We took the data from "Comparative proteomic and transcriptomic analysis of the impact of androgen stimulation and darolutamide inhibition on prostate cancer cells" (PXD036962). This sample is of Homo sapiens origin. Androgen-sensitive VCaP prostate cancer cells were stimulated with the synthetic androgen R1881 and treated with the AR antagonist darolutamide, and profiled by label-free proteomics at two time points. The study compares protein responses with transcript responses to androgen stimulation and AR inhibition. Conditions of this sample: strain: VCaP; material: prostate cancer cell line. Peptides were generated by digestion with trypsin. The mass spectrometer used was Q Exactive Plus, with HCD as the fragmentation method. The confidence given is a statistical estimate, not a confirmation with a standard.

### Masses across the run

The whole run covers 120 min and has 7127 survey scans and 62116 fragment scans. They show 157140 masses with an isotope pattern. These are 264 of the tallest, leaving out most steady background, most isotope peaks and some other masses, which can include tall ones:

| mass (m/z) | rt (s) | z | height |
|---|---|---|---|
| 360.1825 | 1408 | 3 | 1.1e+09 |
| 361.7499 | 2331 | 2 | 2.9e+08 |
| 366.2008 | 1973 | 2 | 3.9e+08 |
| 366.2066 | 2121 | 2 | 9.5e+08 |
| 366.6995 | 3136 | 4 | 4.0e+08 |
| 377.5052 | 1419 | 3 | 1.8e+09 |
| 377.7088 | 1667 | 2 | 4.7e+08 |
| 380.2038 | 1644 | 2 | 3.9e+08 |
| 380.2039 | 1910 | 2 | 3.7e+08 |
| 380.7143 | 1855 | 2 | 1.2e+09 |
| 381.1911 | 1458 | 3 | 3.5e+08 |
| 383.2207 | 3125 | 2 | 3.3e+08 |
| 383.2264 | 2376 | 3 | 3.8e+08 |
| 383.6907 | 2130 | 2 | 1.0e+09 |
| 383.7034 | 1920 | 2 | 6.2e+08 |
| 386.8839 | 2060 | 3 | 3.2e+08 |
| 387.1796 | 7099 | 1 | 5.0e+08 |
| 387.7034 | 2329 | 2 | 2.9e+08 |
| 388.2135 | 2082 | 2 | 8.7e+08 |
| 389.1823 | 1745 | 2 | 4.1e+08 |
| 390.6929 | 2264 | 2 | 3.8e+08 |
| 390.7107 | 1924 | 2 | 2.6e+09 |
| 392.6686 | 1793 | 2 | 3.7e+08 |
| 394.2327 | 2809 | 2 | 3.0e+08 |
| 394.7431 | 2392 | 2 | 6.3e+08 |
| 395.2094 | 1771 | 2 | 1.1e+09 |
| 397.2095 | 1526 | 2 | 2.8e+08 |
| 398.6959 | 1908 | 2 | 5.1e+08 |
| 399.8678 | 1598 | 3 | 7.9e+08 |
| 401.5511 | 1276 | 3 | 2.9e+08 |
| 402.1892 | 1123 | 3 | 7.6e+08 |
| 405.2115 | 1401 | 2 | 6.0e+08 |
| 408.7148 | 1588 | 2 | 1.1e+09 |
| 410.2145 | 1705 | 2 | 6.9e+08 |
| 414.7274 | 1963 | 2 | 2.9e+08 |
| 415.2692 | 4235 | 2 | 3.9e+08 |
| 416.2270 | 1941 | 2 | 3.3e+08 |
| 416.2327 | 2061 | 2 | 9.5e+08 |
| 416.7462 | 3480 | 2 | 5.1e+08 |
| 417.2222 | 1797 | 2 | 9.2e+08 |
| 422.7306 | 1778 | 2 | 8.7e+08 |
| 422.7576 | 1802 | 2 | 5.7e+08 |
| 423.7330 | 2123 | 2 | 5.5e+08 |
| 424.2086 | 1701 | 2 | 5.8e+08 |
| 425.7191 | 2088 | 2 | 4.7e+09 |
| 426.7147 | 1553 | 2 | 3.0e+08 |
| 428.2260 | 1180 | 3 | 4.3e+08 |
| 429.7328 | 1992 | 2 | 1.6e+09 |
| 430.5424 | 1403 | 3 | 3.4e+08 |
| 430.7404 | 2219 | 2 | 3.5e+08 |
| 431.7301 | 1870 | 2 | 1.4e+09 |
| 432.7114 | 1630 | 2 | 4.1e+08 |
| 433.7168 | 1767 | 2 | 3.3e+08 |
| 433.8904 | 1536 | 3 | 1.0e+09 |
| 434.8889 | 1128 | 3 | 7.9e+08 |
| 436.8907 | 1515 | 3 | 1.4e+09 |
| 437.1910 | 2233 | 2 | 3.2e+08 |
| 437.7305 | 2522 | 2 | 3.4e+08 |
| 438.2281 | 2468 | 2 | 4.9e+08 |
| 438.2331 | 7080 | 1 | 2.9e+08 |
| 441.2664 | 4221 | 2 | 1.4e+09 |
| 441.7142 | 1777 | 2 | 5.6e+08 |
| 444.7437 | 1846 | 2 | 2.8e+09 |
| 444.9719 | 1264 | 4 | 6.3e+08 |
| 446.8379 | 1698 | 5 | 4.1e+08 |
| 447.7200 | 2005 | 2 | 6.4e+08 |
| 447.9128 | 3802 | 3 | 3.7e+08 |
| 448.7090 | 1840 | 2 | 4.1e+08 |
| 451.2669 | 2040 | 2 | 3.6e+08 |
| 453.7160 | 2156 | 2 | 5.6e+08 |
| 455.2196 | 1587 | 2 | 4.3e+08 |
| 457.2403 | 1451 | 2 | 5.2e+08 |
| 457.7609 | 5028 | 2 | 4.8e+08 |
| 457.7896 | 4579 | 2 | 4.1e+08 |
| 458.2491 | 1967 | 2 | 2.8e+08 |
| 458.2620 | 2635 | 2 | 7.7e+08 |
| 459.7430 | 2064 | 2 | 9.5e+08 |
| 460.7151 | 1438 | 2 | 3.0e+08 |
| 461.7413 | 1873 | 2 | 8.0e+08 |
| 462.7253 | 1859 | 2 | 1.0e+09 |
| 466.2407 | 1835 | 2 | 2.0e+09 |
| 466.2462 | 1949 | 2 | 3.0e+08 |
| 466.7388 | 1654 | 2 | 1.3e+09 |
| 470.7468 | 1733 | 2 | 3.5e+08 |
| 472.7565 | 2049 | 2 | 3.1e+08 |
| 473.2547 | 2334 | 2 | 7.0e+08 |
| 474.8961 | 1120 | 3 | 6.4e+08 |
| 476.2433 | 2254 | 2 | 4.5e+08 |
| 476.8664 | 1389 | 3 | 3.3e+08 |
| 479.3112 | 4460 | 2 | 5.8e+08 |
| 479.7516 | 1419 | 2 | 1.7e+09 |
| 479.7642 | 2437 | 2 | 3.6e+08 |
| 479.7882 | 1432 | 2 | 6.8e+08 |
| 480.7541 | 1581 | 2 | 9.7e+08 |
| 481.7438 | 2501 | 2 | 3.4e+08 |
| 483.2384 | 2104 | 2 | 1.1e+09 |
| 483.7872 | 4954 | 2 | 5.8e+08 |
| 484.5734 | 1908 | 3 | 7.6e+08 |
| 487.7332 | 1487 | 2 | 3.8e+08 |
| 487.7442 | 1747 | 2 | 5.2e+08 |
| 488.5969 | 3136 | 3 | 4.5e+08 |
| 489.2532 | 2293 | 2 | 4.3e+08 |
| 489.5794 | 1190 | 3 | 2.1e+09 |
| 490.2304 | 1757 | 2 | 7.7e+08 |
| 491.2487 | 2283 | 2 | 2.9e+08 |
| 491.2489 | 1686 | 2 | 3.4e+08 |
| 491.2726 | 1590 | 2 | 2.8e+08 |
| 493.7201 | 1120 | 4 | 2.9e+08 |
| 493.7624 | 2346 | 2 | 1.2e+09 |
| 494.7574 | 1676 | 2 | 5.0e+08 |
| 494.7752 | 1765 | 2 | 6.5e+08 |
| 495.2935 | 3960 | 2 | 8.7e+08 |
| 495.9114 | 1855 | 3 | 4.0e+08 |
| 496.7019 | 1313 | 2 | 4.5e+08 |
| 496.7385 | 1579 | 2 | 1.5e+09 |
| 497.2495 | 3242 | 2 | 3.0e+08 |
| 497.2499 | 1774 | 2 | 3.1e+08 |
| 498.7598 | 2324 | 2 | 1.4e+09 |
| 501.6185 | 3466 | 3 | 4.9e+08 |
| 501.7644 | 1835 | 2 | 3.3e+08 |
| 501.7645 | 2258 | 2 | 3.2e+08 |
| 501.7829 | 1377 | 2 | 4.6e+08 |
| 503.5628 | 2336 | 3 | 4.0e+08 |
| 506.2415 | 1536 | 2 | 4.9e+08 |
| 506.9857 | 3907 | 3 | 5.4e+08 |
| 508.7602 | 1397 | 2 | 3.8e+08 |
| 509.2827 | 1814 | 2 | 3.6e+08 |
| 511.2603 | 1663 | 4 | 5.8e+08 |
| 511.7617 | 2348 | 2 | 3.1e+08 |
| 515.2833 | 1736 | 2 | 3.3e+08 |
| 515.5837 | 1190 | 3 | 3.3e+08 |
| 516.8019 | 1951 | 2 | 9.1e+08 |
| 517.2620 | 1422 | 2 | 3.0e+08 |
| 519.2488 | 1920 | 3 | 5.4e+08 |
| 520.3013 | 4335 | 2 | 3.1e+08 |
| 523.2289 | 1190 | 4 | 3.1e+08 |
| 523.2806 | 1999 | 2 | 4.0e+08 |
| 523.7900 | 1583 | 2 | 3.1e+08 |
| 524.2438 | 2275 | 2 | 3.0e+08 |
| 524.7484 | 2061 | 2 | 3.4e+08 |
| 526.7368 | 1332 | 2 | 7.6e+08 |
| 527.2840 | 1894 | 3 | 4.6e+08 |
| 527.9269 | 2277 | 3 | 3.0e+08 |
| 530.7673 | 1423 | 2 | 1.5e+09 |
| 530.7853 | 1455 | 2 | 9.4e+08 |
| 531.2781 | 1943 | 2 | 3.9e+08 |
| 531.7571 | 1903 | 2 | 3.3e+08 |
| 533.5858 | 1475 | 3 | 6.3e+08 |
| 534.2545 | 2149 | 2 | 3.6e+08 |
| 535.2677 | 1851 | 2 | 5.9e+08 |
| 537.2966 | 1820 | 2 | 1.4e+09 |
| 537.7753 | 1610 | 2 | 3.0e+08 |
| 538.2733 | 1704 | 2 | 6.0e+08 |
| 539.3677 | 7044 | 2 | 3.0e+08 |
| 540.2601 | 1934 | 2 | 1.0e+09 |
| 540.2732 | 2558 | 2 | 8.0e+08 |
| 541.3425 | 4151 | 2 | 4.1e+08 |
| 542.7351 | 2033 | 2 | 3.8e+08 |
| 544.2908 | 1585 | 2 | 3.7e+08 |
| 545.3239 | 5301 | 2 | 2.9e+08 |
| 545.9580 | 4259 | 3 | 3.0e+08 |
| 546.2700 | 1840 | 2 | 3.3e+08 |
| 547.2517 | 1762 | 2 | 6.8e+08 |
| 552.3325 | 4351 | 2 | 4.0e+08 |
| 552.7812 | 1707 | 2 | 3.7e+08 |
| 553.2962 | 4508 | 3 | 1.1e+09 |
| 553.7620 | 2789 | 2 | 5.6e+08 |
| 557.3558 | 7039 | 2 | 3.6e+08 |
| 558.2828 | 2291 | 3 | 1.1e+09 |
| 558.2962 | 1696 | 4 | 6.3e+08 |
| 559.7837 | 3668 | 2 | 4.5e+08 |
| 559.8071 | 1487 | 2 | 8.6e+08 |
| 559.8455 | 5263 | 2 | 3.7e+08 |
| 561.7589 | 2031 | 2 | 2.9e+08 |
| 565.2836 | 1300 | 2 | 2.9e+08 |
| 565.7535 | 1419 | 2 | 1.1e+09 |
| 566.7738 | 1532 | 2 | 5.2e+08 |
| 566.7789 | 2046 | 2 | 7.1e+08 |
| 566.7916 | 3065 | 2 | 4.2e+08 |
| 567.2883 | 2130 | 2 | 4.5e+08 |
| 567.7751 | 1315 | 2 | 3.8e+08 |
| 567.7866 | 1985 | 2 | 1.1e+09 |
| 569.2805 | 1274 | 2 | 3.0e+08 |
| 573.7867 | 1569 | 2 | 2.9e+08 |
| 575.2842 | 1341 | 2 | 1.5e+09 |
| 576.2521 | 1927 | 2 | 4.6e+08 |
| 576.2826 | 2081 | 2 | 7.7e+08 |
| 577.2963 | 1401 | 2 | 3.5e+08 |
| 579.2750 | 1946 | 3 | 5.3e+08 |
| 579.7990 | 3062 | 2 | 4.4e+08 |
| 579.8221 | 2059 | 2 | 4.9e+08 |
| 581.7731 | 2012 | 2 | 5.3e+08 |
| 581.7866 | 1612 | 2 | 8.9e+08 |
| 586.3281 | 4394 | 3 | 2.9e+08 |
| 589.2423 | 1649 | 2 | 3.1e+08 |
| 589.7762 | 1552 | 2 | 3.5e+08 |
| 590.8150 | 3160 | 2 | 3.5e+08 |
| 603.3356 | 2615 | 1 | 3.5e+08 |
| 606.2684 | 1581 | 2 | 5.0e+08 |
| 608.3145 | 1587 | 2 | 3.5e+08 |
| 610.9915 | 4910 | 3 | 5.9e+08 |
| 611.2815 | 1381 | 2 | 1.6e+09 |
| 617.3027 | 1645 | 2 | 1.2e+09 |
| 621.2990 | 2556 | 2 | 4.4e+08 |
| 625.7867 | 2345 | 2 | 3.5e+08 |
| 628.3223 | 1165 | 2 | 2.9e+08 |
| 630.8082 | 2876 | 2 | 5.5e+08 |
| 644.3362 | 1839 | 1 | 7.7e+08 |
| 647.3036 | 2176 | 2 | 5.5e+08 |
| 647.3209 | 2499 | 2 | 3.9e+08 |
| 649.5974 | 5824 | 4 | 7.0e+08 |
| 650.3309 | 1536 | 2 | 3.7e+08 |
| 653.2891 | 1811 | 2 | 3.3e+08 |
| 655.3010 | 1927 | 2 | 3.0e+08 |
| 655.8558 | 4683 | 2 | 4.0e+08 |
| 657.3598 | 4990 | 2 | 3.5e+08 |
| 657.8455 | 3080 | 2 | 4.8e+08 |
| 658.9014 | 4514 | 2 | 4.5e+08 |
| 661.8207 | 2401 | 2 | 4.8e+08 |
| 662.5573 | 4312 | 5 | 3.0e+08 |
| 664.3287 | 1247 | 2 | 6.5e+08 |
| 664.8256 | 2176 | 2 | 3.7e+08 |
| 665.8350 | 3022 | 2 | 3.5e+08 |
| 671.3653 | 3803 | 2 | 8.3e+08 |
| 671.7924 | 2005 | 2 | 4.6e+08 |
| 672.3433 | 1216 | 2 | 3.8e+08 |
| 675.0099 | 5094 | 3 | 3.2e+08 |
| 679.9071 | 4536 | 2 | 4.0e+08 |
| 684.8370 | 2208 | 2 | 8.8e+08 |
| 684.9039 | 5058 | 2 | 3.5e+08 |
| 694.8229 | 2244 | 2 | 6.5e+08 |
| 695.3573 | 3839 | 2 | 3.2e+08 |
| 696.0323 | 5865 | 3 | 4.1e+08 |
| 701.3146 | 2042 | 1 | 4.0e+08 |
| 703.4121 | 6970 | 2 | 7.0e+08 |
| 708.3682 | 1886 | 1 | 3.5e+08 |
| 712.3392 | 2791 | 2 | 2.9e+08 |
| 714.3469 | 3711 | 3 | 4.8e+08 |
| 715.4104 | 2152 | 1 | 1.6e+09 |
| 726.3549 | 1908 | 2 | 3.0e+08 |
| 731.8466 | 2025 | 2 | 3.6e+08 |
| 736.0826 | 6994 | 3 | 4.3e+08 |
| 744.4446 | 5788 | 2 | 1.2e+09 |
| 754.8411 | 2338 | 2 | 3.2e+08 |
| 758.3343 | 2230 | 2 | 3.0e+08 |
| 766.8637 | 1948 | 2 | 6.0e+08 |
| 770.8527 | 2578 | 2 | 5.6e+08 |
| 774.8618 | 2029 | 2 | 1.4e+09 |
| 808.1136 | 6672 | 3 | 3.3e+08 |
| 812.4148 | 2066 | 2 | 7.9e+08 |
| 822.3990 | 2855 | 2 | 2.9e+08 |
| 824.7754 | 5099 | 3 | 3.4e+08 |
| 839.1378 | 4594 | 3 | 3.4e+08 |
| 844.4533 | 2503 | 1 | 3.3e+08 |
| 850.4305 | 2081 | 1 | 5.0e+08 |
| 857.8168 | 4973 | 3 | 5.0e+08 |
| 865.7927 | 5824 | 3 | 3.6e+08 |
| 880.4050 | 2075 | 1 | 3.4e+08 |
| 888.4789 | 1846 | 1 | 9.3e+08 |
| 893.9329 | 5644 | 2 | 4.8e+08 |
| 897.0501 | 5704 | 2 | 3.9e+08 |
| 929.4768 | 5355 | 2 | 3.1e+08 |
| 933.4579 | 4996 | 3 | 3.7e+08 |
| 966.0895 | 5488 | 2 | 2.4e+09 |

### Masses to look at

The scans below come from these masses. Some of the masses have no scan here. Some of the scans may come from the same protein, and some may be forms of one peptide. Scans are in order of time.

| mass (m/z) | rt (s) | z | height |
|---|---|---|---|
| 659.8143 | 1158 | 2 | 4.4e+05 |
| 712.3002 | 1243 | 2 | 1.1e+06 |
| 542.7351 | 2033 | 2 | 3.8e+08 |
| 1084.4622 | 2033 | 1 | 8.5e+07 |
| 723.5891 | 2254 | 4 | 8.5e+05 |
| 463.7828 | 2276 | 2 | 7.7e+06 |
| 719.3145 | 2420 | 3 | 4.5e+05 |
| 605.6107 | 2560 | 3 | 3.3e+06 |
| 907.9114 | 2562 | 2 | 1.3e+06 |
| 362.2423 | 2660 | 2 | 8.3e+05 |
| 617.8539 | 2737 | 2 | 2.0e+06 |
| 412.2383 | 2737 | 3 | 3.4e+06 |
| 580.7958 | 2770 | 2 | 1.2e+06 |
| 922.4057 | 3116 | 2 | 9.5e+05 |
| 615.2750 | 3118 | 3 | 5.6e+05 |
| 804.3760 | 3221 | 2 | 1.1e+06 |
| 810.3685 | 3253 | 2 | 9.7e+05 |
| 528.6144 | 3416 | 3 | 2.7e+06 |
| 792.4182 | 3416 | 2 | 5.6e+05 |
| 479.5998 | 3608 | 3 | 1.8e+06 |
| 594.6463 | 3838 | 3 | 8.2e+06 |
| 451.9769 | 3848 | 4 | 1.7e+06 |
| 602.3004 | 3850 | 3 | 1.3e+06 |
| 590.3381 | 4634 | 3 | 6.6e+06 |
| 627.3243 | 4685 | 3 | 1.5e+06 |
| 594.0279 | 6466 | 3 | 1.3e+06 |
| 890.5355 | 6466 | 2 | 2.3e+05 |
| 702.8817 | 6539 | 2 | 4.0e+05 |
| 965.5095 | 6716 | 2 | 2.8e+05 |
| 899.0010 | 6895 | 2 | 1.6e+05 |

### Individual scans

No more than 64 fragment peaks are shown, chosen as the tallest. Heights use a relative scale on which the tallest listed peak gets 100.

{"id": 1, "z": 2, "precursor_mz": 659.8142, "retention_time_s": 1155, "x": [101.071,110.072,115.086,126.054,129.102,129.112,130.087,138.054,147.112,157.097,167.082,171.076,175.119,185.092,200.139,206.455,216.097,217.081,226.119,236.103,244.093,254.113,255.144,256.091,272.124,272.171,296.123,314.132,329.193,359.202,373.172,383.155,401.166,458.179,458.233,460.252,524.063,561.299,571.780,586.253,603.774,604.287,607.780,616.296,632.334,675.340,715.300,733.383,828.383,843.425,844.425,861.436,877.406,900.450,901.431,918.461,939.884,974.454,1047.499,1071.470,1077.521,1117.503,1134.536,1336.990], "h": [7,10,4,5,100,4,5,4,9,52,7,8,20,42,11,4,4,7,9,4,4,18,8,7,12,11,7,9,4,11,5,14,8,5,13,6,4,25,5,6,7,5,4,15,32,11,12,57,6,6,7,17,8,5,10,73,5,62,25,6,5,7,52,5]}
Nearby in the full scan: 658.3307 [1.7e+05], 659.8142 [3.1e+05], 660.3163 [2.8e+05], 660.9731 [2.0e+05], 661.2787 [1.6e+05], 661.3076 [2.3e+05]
Peaks accounted for:
ion	m/z
Imm-Q	101.071
Imm-R	129.112
a2	157.097
b2-H2O	167.082
y1	175.119
b2	185.092
int. SE	217.081
b3-H2O	254.113
y2-NH3	255.144
b3	272.124
y2	272.171
int. PSE-H2O	296.123
int. PSE	314.132
y3	359.202
a4	373.172
b4-H2O	383.155
b4	401.166
y4	460.252
y5	561.299
y12-NH3^2	607.780
y12^2	616.296
y6	632.334
y7	733.383
y8-H2O	843.425
y8	861.436
y9-H2O	900.450
y9-NH3	901.431
y9	918.461
y10	1047.499
y11-NH3	1117.503
y11	1134.536
Putative IDs:
  SPSEGQTATTSPR | high, 99%
Protein: Isoform 1B of Adenomatous polyposis coli protein (APC, P25054-3) (or a close relative)

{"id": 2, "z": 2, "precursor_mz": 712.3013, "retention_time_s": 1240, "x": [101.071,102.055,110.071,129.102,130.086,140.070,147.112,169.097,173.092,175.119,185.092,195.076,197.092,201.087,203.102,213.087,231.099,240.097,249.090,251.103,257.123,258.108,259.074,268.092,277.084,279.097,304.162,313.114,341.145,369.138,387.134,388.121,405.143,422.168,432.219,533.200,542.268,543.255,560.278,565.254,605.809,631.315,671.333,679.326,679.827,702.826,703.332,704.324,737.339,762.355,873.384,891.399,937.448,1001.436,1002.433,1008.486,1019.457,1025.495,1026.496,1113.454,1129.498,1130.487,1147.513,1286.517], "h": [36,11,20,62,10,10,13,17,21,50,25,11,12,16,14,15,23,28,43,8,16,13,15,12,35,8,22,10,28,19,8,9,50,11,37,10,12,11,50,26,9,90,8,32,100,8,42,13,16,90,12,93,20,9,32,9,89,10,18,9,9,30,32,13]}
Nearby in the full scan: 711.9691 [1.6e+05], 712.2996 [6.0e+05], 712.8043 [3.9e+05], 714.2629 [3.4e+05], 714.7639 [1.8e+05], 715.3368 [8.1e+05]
Peaks accounted for:
ion	m/z
Imm-Q	101.071
Imm-E	102.055
y1	175.119
b2-CH4SO	213.087
int. EQ-H2O	240.097
a2	249.090
int. QQ	257.123
int. EQ	258.108
b2-H2O	259.074
b2	277.084
y2	304.162
b3-CH4SO	341.145
b3-H2O	387.134
b3-NH3	388.121
b3	405.143
y3	432.219
b4	533.200
y4-H2O	542.268
y4-NH3	543.255
y4	560.278
y9-H2O^2	565.254
y5	631.315
y6	762.355
y7-H2O	873.384
y7	891.399
y8-H2O	1001.436
y8-NH3	1002.433
y8	1019.457
y9-H2O	1129.498
y9-NH3	1130.487
y9	1147.513
Putative IDs:
  M(+15.99)EQQEMAQQER | high, 99%
Protein: Ribosomal RNA processing protein 36 homolog (RRP36, Q96EU6)

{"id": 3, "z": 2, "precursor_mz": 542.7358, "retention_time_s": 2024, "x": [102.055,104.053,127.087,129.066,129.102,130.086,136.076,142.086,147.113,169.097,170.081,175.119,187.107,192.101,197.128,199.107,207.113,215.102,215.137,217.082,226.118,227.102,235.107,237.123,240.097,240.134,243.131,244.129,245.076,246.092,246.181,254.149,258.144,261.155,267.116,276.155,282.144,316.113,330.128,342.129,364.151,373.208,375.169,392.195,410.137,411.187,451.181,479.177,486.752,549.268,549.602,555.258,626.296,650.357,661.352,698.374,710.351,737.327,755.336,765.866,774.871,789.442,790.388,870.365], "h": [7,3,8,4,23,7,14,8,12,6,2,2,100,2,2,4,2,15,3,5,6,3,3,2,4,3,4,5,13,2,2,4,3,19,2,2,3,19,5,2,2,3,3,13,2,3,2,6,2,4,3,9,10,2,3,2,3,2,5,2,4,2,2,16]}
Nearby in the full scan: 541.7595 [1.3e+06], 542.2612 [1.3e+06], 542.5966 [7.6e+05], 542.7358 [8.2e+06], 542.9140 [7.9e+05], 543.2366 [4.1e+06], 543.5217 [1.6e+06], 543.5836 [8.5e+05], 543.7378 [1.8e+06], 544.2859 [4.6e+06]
Peaks accounted for:
ion	m/z
Imm-E	102.055
Imm-M	104.053
y1-H2O	129.102
y1-NH3	130.086
Imm-Y	136.076
y1	147.113
a2	187.107
int. AY-CO	207.113
b2	215.102
int. DE-CO	217.082
int. AY	235.107
y2-NH3	244.129
int. DE	245.076
int. MN	246.092
y2	261.155
int. DEA	316.113
b3	330.128
int. EAY	364.151
y3-NH3	375.169
y3	392.195
int. DEAY	479.177
y4	555.258
y5	626.296
y6-H2O	737.327
y6	755.336
y7	870.365
Putative IDs:
  DVDEAYMNK | high, 99%
Protein: Keratin, type II cytoskeletal 8 (KRT8, P05787) (or a close relative)

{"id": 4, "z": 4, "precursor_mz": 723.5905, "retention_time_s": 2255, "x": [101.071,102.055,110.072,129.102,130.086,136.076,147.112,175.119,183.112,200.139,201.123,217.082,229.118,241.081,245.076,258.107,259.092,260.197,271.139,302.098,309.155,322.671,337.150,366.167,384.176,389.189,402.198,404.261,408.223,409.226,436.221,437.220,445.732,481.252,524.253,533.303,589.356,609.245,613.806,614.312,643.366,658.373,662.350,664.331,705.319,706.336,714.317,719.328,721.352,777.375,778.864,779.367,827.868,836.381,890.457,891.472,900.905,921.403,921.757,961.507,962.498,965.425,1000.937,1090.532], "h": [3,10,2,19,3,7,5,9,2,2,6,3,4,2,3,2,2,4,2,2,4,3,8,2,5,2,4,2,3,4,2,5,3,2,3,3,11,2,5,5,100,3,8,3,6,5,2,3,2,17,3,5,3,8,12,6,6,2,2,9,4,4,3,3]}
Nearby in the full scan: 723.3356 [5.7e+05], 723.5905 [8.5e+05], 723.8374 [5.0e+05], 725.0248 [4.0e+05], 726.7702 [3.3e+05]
Peaks accounted for:
ion	m/z
Imm-E	102.055
y1	175.119
b2-NH3	183.112
b2	200.139
y5-H2O^2	322.671
y6^2	389.189
b4	402.198
y3	404.261
y7-NH3^2	437.220
y7^2	445.732
y8^2	481.252
y4	533.303
b12^2	613.806
b12^2 M+1	614.312
y5	662.350
b13^2	664.331
b20^3	705.319
b14^2	721.352
y6	777.375
b15^2	778.864
b15^2 M+1	779.367
b16-NH3^2	827.868
b16^2	836.381
y7	890.457
b17^2	900.905
y25^3	921.403
y8	961.507
b18^2	965.425
b19^2	1000.937
y9	1090.532
Putative IDs:
  KASN(+0.98)GNARPETVTNDDEEALDEETKR isolated at M+1 | fairly high, 85%
Protein: RNA-binding protein 25 (RBM25, P49756)

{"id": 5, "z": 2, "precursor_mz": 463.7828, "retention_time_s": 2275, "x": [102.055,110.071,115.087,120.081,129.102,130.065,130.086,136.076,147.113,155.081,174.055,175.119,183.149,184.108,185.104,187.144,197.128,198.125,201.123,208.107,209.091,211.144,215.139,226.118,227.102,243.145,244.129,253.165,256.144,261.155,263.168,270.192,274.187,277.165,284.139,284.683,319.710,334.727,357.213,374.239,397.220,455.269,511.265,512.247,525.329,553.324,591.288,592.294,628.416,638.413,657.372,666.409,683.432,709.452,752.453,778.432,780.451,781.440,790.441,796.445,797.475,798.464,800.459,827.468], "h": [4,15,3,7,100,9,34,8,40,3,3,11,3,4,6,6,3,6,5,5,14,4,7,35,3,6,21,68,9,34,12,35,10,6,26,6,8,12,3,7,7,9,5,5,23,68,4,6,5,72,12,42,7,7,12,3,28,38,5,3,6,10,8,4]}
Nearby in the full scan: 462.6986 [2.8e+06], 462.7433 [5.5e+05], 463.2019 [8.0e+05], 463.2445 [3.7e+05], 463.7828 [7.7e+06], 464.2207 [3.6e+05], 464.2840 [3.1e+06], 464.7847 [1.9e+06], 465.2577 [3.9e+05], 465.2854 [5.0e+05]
Peaks accounted for:
ion	m/z
y1-H2O	129.102
y1-NH3	130.086
y1	147.113
y2-H2O	243.145
y2-NH3	244.129
b2-NH3	253.165
int. PW-CO	256.144
y2	261.155
b2	270.192
b4^2	277.165
int. PW	284.139
y3-NH3	357.213
y3	374.239
int. PWI	397.220
precursor-NH3^2	455.269
int. PWIN	511.265
a4	525.329
b4	553.324
a5	638.413
y5	657.372
b5	666.409
a6	752.453
b6	780.451
y6-NH3	796.445
Putative IDs:
  IRPWINK | high, 99%
Protein: RNA-binding protein 25 (RBM25, P49756)

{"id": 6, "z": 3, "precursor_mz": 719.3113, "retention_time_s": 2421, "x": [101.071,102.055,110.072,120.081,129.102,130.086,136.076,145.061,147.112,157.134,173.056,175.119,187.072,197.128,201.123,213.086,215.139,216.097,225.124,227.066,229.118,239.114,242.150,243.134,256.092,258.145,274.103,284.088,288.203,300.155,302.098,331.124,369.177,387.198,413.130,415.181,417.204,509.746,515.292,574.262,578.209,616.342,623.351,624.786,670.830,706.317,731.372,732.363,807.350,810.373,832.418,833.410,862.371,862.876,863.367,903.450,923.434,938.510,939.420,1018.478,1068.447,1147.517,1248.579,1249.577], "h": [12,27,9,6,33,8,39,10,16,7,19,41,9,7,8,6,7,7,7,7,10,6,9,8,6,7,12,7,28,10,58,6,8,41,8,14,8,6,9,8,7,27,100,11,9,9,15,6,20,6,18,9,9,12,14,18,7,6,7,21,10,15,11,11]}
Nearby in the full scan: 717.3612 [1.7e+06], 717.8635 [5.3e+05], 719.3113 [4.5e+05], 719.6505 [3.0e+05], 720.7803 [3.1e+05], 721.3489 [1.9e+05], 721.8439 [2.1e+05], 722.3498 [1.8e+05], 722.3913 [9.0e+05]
Peaks accounted for:
ion	m/z
Imm-Q	101.071
Imm-E	102.055
Imm-Y	136.076
a2	145.061
b2	173.056
y1	175.119
int. GE	187.072
int. PD	213.086
int. EL-CO	215.139
int. QS	216.097
int. EL-H2O	225.124
int. LQ	242.150
int. EL	243.134
a3	274.103
b3-H2O	284.088
y5-NH3^2	300.155
b3	302.098
int. QSD	331.124
y3	387.198
b4	415.181
y9^2	509.746
y4	515.292
y10^2	574.262
y5	616.342
y11^2	624.786
y12^2	706.317
y6	731.372
y14^2	807.350
y7	832.418
y15-H2O^2	862.371
y15-NH3^2	862.876
y8	903.450
y9	1018.478
y10	1147.517
y11	1248.579
y11 M+1	1249.577
Putative IDs:
  N(+0.98)GELQSDYTEDATDTKPDR | high, 98%
Protein: Roquin-2 (RC3H2, Q9HBD1)

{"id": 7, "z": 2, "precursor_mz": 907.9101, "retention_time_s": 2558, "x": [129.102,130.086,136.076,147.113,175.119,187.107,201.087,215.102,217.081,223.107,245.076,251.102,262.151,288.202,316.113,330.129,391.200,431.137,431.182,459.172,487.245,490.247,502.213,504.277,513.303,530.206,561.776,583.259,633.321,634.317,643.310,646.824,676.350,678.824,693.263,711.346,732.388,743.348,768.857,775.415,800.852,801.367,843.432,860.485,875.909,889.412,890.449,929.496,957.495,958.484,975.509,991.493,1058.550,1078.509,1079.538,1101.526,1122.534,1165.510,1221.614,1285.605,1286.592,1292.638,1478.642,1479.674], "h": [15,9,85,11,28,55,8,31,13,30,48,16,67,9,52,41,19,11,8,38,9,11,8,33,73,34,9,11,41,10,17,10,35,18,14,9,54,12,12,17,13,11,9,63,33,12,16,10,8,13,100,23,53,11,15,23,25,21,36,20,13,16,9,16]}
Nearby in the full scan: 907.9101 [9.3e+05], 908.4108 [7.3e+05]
Relative to scan 3, the neutral mass is about 730.35 Da heavier. Shared peaks include scan 3's b2 and b3. Moved by the same mass: scan 3's y3 to 1122.534 (y9 here), y4 to 1285.605 (y10 here).
Peaks accounted for:
ion	m/z
Imm-Y	136.076
y1	175.119
a2	187.107
int. EA	201.087
b2	215.102
int. ES	217.081
int. DE	245.076
y2	262.151
int. DEA	316.113
b3	330.129
b4	459.172
y4-NH3	487.245
a5	502.213
y4	504.277
b5	530.206
y9^2	561.776
y5	633.321
y10^2	643.310
y11-CH4SO^2	646.824
y11^2	678.824
b6	693.263
y12-CH4SO^2	711.346
y6	732.388
y12^2	743.348
y13-CH4SO^2	768.857
y13^2	800.852
y7	860.485
precursor-CH4SO^2	875.909
y8-H2O	957.495
y8-NH3	958.484
y8	975.509
y9-CH4SO	1058.550
y9	1122.534
y10-CH4SO	1221.614
y10	1285.605
Putative IDs:
  DVDEAYM(+15.99)N(+0.98)KVELESR | high, 99%
Protein: Keratin, type II cytoskeletal 8 (KRT8, P05787) (or a close relative)

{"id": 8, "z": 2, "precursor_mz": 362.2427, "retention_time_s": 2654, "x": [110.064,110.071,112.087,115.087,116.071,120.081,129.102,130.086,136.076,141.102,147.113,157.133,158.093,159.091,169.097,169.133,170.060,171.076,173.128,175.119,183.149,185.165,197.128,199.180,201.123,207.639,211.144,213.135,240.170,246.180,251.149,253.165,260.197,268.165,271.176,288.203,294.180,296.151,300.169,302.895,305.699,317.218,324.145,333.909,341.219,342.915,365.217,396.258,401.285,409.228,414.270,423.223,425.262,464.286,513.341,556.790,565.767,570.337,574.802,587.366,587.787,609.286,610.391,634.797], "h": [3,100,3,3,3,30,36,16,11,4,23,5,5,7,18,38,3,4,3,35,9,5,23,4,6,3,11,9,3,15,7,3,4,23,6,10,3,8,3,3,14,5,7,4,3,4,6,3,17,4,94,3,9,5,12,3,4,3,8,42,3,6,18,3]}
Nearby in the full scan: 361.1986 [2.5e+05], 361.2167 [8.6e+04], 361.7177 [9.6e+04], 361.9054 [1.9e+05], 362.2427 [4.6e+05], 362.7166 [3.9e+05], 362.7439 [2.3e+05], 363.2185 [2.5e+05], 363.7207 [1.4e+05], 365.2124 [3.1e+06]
Peaks accounted for:
ion	m/z
y1-H2O	129.102
y1-NH3	130.086
y1	147.113
a2	183.149
y4^2	207.639
b2	211.144
y2	246.180
int. VPA	268.165
int. PVP	294.180
y6^2	305.699
y3	317.218
int. PVPA	365.217
y4-H2O	396.258
y4	414.270
int. PVPAV	464.286
y5	513.341
y6	610.391
Putative IDs:
  LPVPAVK | high, 98%
Protein: Carnitine O-palmitoyltransferase 1, liver isoform (CPT1A, P50416)

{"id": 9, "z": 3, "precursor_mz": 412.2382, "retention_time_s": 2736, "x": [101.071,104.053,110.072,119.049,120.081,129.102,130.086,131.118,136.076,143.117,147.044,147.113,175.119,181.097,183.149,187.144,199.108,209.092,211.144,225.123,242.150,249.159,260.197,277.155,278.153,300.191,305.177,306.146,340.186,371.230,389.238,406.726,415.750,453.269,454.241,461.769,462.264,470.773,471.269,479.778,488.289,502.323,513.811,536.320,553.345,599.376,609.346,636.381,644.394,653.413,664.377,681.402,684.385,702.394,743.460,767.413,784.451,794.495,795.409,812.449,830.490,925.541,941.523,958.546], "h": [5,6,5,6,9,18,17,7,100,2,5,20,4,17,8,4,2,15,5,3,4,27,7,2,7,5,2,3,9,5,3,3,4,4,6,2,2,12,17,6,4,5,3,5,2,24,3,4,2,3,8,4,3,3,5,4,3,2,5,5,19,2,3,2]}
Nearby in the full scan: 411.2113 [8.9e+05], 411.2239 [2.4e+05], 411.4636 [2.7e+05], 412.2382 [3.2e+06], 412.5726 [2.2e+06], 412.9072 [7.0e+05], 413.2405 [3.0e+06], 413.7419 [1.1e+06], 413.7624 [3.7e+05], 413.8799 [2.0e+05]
Peaks accounted for:
ion	m/z
Imm-Q	101.071
Imm-M	104.053
y1-H2O	129.102
y1-NH3	130.086
Imm-Y	136.076
y1	147.113
int. PL-CO	183.149
int. PL	211.144
int. LQ	242.150
a2	249.159
b2	277.155
y2	278.153
y7^2	415.750
int. QSVR	471.269
y8^2	479.778
y4	488.289
y9^2	536.320
y5	644.394
y6	743.460
y7	830.490
y8-NH3	941.523
y8	958.546
Putative IDs:
  YLQSVRPLMK | high, 99%
Protein: Carnitine O-palmitoyltransferase 1, liver isoform (CPT1A, P50416)

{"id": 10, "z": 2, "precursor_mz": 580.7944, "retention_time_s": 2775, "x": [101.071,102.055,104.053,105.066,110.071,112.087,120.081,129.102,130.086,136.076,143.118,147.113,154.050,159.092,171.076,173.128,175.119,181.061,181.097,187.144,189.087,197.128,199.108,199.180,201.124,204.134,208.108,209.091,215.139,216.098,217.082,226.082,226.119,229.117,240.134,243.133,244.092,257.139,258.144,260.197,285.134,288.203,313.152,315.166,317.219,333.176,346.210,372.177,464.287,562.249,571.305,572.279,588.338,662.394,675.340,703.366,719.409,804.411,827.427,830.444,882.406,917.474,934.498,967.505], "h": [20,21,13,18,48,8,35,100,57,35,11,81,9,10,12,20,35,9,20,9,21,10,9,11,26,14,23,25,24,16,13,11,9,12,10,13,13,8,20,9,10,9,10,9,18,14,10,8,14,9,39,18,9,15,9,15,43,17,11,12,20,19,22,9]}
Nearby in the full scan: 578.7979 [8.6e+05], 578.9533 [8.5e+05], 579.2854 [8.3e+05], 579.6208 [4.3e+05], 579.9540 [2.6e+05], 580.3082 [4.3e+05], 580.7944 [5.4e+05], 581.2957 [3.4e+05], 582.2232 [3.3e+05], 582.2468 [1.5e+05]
Peaks accounted for:
ion	m/z
a1	101.071
Imm-E	102.055
y1-H2O	129.102
y1-NH3	130.086
y1	147.113
a2	216.098
b2-H2O	226.082
b2	244.092
y2-NH3	258.144
y3	346.210
y5-NH3	571.305
precursor-NH3^2	572.279
y5	588.338
y6	703.366
y7	804.411
Putative IDs:
  QDLTDELAQK | high, 99%
Protein: Isoform 2 of La-related protein 1B (LARP1B, Q659C4-2)

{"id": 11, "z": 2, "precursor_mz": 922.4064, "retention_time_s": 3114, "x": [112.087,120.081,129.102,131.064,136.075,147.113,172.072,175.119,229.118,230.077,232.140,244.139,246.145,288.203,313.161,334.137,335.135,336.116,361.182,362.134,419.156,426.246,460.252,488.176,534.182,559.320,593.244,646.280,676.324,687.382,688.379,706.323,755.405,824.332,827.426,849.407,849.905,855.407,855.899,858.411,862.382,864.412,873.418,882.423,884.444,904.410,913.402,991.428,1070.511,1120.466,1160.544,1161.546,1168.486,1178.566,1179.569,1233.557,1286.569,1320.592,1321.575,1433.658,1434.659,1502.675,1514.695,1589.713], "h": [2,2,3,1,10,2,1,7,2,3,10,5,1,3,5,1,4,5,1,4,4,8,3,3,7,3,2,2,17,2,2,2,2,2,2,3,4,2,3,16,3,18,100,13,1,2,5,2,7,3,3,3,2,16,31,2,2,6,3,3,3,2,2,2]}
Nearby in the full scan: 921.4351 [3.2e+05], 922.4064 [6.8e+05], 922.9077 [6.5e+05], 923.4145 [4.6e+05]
Peaks accounted for:
ion	m/z
Imm-R-NH3	112.087
y1	175.119
int. EV	229.118
y2	232.140
b2	244.139
b3-H3PO4	313.161
y3	361.182
b4-H3PO4	426.246
y4	460.252
b5-H2O	593.244
y6	676.324
b6-H2O	706.323
b7-H3PO4	755.405
y8	862.382
precursor-H3PO4^2	873.418
b8-H3PO4	884.444
precursor-H2O^2	913.402
y9	991.428
b10-H3PO4	1070.511
y10	1120.466
b10	1168.486
y11	1233.557
b12-H3PO4	1286.569
y12	1320.592
y13	1433.658
y13 M+1	1434.659
y14-H3PO4	1502.675
b14-H3PO4	1514.695
y15-H3PO4	1589.713
Putative IDs:
  RSS(+79.97)LSLEEADSEVEGR | fairly high, 95%
Protein: Uncharacterized protein C9orf152 (C9orf152, Q5JTZ5)

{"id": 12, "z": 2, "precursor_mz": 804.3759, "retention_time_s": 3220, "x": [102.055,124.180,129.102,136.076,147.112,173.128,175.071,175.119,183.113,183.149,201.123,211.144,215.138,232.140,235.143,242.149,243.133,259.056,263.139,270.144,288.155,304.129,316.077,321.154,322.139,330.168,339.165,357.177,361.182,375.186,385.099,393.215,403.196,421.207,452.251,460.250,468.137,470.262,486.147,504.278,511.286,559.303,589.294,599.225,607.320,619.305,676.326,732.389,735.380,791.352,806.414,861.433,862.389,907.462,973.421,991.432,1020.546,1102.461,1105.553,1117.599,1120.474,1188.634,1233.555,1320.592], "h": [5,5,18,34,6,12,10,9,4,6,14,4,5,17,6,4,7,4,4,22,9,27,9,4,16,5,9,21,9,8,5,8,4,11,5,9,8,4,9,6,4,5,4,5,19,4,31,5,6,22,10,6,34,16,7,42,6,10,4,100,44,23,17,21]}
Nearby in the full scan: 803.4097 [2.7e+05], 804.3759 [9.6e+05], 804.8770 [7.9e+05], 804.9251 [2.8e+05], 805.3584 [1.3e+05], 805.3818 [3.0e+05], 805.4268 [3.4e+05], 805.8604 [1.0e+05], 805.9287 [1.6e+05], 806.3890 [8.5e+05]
Relative to scan 11, the neutral mass is about 236.06 Da lighter. Shared peaks include scan 11's y3, y4, y6, y8, y9, y10, y11 and y12.
Peaks accounted for:
ion	m/z
Imm-E	102.055
int. SL-CO	173.128
b2	175.071
y1	175.119
int. SL-H2O	183.113
int. SL	201.123
int. LE-CO	215.138
y2	232.140
int. LE	243.133
b3-H2O	270.144
b3	288.155
int. SLE	330.168
b4-H2O	357.177
y3	361.182
b4	375.186
y4	460.250
b5-H2O	470.262
y5	589.294
y6	676.326
y7	791.352
y8	862.389
y9-H2O	973.421
y9	991.432
y10-H2O	1102.461
y10	1120.474
y11	1233.555
y12	1320.592
Putative IDs:
  SSLSLEEADSEVEGR | high, 99%
Protein: Uncharacterized protein C9orf152 (C9orf152, Q5JTZ5)

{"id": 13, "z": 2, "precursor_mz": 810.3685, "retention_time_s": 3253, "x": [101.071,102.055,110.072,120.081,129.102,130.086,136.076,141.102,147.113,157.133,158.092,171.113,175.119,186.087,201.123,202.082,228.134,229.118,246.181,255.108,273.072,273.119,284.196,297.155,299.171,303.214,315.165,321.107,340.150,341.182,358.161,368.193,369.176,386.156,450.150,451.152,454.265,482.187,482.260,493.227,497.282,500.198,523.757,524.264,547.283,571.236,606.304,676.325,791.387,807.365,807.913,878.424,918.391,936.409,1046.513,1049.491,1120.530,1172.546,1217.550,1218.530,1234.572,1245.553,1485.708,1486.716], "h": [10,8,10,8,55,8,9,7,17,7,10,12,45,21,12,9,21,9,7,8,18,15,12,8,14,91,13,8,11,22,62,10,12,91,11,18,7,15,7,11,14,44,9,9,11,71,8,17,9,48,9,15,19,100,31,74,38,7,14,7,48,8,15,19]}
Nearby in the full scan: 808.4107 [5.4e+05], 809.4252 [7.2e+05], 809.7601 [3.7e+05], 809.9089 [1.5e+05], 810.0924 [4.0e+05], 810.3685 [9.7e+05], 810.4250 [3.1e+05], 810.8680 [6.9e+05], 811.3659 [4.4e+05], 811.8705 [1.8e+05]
Peaks accounted for:
ion	m/z
Imm-E	102.055
y1-NH3	158.092
y1	175.119
int. NA	186.087
int. DI-CO	201.123
int. IN	228.134
int. DI	229.118
b2	273.072
int. INA	299.171
y2	303.214
a3	358.161
b3	386.156
b4-H2O	482.187
b4	500.198
y4	547.283
b5	571.236
y5	676.325
y6	807.365
y7-H2O	918.391
y7	936.409
y8	1049.491
y9	1120.530
y10-NH3	1217.550
y10	1234.572
Putative IDs:
  (+27.99)-EDINAIEMEEDKR | fairly high, 90%
Protein: RNA-binding protein 25 (RBM25, P49756)

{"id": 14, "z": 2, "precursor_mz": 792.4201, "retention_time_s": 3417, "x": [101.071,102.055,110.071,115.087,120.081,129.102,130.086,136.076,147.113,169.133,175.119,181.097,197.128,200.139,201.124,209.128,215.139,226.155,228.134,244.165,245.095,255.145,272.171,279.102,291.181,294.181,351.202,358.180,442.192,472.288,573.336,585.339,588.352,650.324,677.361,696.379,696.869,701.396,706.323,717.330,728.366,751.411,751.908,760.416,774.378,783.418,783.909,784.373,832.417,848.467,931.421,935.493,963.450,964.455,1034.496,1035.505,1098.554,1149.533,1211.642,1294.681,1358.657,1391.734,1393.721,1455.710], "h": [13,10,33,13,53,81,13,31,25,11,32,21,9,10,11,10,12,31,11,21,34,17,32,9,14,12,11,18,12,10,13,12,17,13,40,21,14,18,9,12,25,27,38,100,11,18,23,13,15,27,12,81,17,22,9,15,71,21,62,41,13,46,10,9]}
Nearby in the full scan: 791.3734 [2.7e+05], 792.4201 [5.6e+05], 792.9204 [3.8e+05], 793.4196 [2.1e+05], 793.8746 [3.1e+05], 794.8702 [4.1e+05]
Peaks accounted for:
ion	m/z
Imm-Q	101.071
Imm-F	120.081
Imm-Y	136.076
y1	175.119
b2-NH3	209.128
b2	226.155
y2-NH3	255.145
y2	272.171
y6^2	351.202
int. PM(+15.99)L	358.180
y4	472.288
y5	573.336
b5-CH4SO	585.339
y6	701.396
y12^2	728.366
precursor-CH4SO^2	760.416
precursor-H2O^2	783.418
precursor-NH3^2	783.909
y7	848.467
y8	935.493
y9	1098.554
y10	1211.642
y11-CH4SO	1294.681
y12-CH4SO	1391.734
Putative IDs:
  KPM(+15.99)LYSFQTSLPR | high, 99%
Protein: Carnitine O-palmitoyltransferase 1, liver isoform (CPT1A, P50416)

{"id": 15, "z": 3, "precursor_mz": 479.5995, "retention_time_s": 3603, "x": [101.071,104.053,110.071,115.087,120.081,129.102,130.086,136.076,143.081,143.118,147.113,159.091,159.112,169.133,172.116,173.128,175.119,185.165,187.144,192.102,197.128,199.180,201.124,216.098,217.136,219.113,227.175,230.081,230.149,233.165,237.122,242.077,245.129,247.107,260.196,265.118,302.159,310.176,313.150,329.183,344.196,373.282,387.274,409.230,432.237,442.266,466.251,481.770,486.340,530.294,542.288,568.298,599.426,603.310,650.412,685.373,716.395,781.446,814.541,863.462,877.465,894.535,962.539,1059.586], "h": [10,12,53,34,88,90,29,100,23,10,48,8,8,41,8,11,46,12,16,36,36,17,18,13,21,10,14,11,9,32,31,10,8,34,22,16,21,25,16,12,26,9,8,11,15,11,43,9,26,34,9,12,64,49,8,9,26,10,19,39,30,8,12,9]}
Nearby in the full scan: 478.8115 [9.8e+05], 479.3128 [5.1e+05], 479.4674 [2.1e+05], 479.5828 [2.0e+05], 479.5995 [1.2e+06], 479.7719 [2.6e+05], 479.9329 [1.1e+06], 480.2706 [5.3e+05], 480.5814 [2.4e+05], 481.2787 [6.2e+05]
Peaks accounted for:
ion	m/z
Imm-H	110.071
Imm-F	120.081
Imm-Y	136.076
int. PV-CO	169.133
y1	175.119
int. PV	197.128
a2	237.122
b2-H2O	247.107
b2	265.118
y5^2	302.159
int. PVF	344.196
y3	409.230
y7^2	432.237
y4	466.251
y8^2	481.770
y9^2	530.294
y5	603.310
y6	716.395
y7	863.462
y8	962.539
y9	1059.586
Putative IDs:
  YTLPVFLHGPHR | high, 99%
Protein: Mitochondrial coenzyme A diphosphatase NUDT8 (NUDT8, Q8WV74)

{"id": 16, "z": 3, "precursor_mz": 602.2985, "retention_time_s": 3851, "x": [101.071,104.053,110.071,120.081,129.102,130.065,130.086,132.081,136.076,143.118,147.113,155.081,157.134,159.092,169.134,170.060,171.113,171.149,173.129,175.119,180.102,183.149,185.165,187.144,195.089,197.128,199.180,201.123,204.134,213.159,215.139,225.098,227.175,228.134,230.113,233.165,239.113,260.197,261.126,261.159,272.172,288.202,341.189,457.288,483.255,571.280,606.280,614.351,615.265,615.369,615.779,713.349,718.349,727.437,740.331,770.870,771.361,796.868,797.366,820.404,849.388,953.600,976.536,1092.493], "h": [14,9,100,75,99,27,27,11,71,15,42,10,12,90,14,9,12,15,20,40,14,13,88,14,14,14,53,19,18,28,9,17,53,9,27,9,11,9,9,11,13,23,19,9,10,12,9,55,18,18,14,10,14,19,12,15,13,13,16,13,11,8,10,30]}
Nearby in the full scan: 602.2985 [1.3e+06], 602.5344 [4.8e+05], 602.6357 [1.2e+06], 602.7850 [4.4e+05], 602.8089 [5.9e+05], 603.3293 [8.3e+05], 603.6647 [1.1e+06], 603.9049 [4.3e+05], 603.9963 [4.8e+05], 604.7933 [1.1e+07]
Peaks accounted for:
ion	m/z
Imm-M	104.053
Imm-H	110.071
Imm-F	120.081
y1-H2O	129.102
y1-NH3	130.086
Imm-Y	136.076
y1	147.113
Imm-W	159.092
int. LS-CO	173.129
a2	185.165
int. HG	195.089
int. LL-CO	199.180
int. LS	201.123
y2	204.134
b2	213.159
int. LL	227.175
y3	341.189
y5	571.280
y10-H2O^2	606.280
y6	718.349
y12^2	740.331
y13^2	796.868
y13^2 M+1	797.366
y7	849.388
y9	1092.493
Putative IDs:
  VLLSYHGWMFTEHGK | high, 99%
Protein: Carnitine O-palmitoyltransferase 1, liver isoform (CPT1A, P50416)

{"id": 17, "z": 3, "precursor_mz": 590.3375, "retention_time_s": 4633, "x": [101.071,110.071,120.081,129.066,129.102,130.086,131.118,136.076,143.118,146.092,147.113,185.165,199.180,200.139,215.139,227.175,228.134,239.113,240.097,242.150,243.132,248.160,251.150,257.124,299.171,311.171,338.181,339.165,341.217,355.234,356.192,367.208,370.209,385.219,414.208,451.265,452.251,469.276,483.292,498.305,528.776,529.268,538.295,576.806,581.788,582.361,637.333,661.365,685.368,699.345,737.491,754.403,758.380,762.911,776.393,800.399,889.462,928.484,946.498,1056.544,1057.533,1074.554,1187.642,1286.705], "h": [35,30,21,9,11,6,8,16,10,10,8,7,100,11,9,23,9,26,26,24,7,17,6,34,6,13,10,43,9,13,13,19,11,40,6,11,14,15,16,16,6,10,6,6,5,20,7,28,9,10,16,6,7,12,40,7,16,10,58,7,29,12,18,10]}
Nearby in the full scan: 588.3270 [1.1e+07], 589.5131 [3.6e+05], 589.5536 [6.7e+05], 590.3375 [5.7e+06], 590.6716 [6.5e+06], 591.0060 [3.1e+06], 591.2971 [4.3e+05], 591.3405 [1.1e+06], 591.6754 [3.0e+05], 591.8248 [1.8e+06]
Peaks accounted for:
ion	m/z
Imm-Q	101.071
Imm-H	110.071
y1-H2O	129.102
y1-NH3	130.086
Imm-Y	136.076
y1	147.113
a2	199.180
int. QV-CO	200.139
b2	227.175
int. QV	228.134
int. HT	239.113
int. IQ	242.150
y2	248.160
int. LH	251.150
int. QQ	257.124
int. LQG	299.171
int. QVL	341.217
b3	355.234
int. QQV	356.192
y3-H2O	367.208
int. IQQ	370.209
y3	385.219
int. IQQV	469.276
b4	483.292
y4	498.305
y9-H2O^2	528.776
y9-NH3^2	529.268
b5	582.361
y5	661.365
y6-H2O	758.380
y13-H2O^2	762.911
y6	776.393
y8-H2O	928.484
y8	946.498
y9-H2O	1056.544
y9-NH3	1057.533
y9	1074.554
y10	1187.642
y11	1286.705
Putative IDs:
  IIQQVLQGLDYLHTK | high, 99%
Protein: SRSF protein kinase 1 (SRPK1, Q96SB4)

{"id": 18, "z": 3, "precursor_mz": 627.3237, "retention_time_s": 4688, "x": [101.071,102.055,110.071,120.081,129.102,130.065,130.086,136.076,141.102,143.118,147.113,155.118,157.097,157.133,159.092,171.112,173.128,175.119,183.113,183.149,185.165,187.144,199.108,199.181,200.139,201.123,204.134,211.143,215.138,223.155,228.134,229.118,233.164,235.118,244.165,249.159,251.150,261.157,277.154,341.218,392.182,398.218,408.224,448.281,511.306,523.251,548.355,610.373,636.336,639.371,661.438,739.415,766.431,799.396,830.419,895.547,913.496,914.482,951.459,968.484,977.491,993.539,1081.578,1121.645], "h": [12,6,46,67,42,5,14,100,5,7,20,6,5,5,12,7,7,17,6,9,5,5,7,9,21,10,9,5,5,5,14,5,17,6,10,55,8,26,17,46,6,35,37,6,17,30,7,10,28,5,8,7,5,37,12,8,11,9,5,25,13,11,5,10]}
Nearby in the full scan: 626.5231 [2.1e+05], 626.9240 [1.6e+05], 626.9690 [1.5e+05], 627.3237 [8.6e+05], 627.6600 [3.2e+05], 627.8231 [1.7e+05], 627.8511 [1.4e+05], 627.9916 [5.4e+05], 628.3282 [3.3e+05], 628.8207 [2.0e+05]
Peaks accounted for:
ion	m/z
Imm-E	102.055
Imm-H	110.071
Imm-F	120.081
y1-H2O	129.102
y1-NH3	130.086
Imm-Y	136.076
y1	147.113
int. VE-CO	201.123
y2	204.134
int. HI-CO	223.155
int. VE	229.118
a2	233.164
int. LY-CO	249.159
int. HI	251.150
b2	261.157
int. LY	277.154
int. DLY	392.182
b3	398.218
y4	408.224
b4	511.306
y5	523.251
b5	610.373
y6	636.336
b6	739.415
y7	799.396
b8-NH3	951.459
b8	968.484
Putative IDs:
  IFHIVENDLYIDFGGK | high, 99%
Protein: Small ribosomal subunit protein bS1m (MRPS28, Q9Y2Q9)

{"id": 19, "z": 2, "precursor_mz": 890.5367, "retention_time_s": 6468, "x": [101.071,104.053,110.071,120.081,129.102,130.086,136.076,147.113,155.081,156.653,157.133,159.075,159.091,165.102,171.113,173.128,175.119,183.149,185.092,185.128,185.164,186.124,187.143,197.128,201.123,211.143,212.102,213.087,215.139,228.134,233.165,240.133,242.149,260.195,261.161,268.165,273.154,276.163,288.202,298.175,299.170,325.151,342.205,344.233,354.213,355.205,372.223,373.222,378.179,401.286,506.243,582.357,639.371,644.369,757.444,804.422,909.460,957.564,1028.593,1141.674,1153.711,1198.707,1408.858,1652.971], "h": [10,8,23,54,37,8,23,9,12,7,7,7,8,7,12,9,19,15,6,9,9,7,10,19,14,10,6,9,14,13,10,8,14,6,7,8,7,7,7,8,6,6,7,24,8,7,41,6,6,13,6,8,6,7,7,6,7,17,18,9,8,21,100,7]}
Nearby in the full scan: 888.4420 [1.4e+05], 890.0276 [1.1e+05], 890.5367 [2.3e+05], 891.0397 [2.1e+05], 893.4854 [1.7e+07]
Peaks accounted for:
ion	m/z
Imm-Q	101.071
y1	175.119
b2	186.124
int. GLA	242.149
int. PLG	268.165
b3	273.154
y2	288.202
b4-H2O	354.213
b4	372.223
y3	401.286
b6	582.357
b7	639.371
y5	644.369
y6	757.444
y8	957.564
y9	1028.593
y10	1141.674
y11	1198.707
y13	1408.858
Putative IDs:
  KGSVPLGLATVLQDLLR | high, 99%
Protein: Charged multivesicular body protein 7 (CHMP7, Q8WUX9)

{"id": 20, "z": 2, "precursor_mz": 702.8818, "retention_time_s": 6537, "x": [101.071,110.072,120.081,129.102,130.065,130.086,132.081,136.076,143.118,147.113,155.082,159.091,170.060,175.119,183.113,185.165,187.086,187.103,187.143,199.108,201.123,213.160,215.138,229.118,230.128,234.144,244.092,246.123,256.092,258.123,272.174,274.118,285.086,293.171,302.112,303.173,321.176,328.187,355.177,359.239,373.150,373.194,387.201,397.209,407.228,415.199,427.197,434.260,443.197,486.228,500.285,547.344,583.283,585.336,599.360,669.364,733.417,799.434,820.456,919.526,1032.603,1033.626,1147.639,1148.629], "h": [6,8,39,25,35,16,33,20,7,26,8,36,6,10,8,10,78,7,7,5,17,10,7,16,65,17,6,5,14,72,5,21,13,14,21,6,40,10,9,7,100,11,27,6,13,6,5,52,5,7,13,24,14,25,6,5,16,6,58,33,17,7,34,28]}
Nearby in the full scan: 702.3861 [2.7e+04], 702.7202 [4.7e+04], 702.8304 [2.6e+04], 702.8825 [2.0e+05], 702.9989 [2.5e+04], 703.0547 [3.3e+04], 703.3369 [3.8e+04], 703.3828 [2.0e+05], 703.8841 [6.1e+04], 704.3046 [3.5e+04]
Peaks accounted for:
ion	m/z
y1-H2O	129.102
y1-NH3	130.086
y1	147.113
Imm-W	159.091
int. LS-H2O	183.113
int. LV-CO	185.165
int. LS	201.123
int. LV	213.160
int. DL	229.118
a2	230.128
y2	234.144
int. SW-CO	246.123
b2	258.123
int. SW	274.118
int. WD	302.112
y3	321.176
int. DLV	328.187
b3	373.150
int. SWI	387.201
int. WDL	415.199
y4	434.260
int. SWIL	500.285
y5	547.344
y6	733.417
y7	820.456
y8	919.526
y9	1032.603
y10	1147.639
Putative IDs:
  AWDLVSWILSSK | high, 99%
Protein: Protein mono-ADP-ribosyltransferase PARP16 (PARP16, Q8N5Y8)

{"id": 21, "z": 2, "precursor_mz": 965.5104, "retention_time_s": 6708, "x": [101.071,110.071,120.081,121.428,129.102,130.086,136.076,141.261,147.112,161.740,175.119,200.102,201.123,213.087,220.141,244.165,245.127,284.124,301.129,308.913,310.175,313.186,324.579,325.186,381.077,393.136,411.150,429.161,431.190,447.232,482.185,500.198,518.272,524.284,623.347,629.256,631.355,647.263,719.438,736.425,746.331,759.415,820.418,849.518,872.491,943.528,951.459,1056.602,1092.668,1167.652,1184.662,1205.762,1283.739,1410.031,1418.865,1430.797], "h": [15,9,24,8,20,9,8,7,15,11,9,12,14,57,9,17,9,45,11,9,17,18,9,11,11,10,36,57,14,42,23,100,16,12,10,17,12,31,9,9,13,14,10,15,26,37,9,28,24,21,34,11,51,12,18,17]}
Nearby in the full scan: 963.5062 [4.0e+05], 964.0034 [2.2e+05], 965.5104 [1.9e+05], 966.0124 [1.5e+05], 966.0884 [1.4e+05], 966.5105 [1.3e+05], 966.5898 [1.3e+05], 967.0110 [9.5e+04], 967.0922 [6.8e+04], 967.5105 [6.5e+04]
Peaks accounted for:
ion	m/z
Imm-Q	101.071
Imm-H	110.071
Imm-F	120.081
y1-H2O	129.102
y1-NH3	130.086
Imm-Y	136.076
y1	147.112
int. PD	213.087
int. PDA	284.124
int. HY	301.129
y2	310.175
int. QLA	313.186
b4-H2O	411.150
b4	429.161
int. PDAF	431.190
y3	447.232
b5-H2O	482.185
b5	500.198
y4	518.272
b6-H2O	629.256
y5	631.355
b6	647.263
b7	746.331
y6	759.415
y7	872.491
y8	943.528
y9	1056.602
y10-NH3	1167.652
y10	1184.662
y11	1283.739
y12	1430.797
Putative IDs:
  (+27.99)-TSPDAFVQLALQLAHYK | fairly high, 85%
Protein: Carnitine O-palmitoyltransferase 1, liver isoform (CPT1A, P50416)

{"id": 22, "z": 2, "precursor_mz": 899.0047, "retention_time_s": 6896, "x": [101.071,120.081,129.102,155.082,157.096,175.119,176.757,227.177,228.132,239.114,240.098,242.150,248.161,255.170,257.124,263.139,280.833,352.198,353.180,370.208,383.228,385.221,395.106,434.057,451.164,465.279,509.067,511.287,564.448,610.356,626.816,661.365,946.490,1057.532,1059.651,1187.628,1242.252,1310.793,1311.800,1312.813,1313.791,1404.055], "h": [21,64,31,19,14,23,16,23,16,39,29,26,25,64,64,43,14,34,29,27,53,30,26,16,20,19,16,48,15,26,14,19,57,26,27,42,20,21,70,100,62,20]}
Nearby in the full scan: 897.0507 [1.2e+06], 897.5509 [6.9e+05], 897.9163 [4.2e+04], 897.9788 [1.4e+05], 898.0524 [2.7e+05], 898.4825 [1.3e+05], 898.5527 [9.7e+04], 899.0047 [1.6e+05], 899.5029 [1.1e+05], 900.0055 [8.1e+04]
Compared with scan 17, this peptide measures about 28.00 Da heavier. The peaks in common include scan 17's y2, y3, y5, y8 and y10. Moved by the same mass: scan 17's b3 to 383.228, b4 to 511.287, b5 to 610.356.
Peaks accounted for:
ion	m/z
Imm-Q	101.071
y1-H2O	129.102
a2	227.177
y2	248.161
b2	255.170
int. LHT	352.198
int. IQQ	370.208
b3	383.228
y3	385.221
b4	511.287
b5	610.356
y5	661.365
y8	946.490
y9-NH3	1057.532
y10	1187.628
Putative IDs:
  (+27.99)-IIQQVLQGLDYLHTK | fairly high, 85%
Protein: SRSF protein kinase 1 (SRPK1, Q96SB4)

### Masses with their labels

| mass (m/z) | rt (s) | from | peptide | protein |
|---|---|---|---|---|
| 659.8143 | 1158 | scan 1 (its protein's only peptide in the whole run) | SPSEGQTATTSPR | APC (or a close relative) (rests on one peptide) |
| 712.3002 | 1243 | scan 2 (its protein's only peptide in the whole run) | M(+15.99)EQQEMAQQER | RRP36 (rests on one peptide) |
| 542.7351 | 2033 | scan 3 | DVDEAYMNK | KRT8 (or a close relative) |
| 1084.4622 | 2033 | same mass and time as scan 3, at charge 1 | DVDEAYMNK | KRT8 (or a close relative) |
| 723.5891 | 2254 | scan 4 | KASN(+0.98)GNARPETVTNDDEEALDEETKR isolated at M+1 | RBM25 |
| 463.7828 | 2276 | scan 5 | IRPWINK | RBM25 |
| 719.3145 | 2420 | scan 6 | N(+0.98)GELQSDYTEDATDTKPDR | RC3H2 |
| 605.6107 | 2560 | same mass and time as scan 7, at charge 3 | DVDEAYM(+15.99)N(+0.98)KVELESR | KRT8 (or a close relative) |
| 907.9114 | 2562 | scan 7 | DVDEAYM(+15.99)N(+0.98)KVELESR | KRT8 (or a close relative) |
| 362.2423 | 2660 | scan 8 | LPVPAVK | CPT1A |
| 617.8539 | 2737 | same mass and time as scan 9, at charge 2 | YLQSVRPLMK | CPT1A |
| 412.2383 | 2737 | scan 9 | YLQSVRPLMK | CPT1A |
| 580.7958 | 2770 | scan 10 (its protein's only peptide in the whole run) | QDLTDELAQK | LARP1B (rests on one peptide) |
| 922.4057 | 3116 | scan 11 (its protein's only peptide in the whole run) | RSS(+79.97)LSLEEADSEVEGR | C9orf152 (rests on one peptide) |
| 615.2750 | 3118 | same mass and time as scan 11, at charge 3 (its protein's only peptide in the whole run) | RSS(+79.97)LSLEEADSEVEGR | C9orf152 (rests on one peptide) |
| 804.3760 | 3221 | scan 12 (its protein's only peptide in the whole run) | SSLSLEEADSEVEGR | C9orf152 (rests on one peptide) |
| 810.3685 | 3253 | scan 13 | (+27.99)-EDINAIEMEEDKR | RBM25 |
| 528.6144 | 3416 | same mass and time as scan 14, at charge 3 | KPM(+15.99)LYSFQTSLPR | CPT1A |
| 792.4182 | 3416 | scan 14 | KPM(+15.99)LYSFQTSLPR | CPT1A |
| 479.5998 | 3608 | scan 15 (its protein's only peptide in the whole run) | YTLPVFLHGPHR | NUDT8 (rests on one peptide) |
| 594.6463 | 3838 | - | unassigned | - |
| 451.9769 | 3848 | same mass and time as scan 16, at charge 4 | VLLSYHGWMFTEHGK | CPT1A |
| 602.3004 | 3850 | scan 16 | VLLSYHGWMFTEHGK | CPT1A |
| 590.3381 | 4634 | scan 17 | IIQQVLQGLDYLHTK | SRPK1 |
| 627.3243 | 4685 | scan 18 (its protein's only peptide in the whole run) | IFHIVENDLYIDFGGK | MRPS28 (rests on one peptide) |
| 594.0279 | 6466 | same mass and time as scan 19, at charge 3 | KGSVPLGLATVLQDLLR | CHMP7 |
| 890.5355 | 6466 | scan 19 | KGSVPLGLATVLQDLLR | CHMP7 |
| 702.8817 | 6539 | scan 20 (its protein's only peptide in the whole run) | AWDLVSWILSSK | PARP16 (rests on one peptide) |
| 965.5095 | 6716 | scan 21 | (+27.99)-TSPDAFVQLALQLAHYK | CPT1A |
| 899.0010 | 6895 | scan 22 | (+27.99)-IIQQVLQGLDYLHTK | SRPK1 |

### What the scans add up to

- Scans 3 and 7: 2 peptides of Keratin, type II cytoskeletal 8 (KRT8, P05787). These scans cover residues 199-213 of its 483 residues.
- Scans 4, 5 and 13: 3 peptides of RNA-binding protein 25 (RBM25, P49756). These scans cover residues 177-202, 262-274 and 771-777 of its 843 residues.
- Scans 8, 9, 14, 16 and 21: 5 peptides of Carnitine O-palmitoyltransferase 1, liver isoform (CPT1A, P50416). These scans cover residues 128-142, 161-180, 186-195 and 564-580 of its 773 residues.
- Scans 11 and 12: 2 peptides of Uncharacterized protein C9orf152 (C9orf152, Q5JTZ5). These scans cover residues 86-101 of its 239 residues.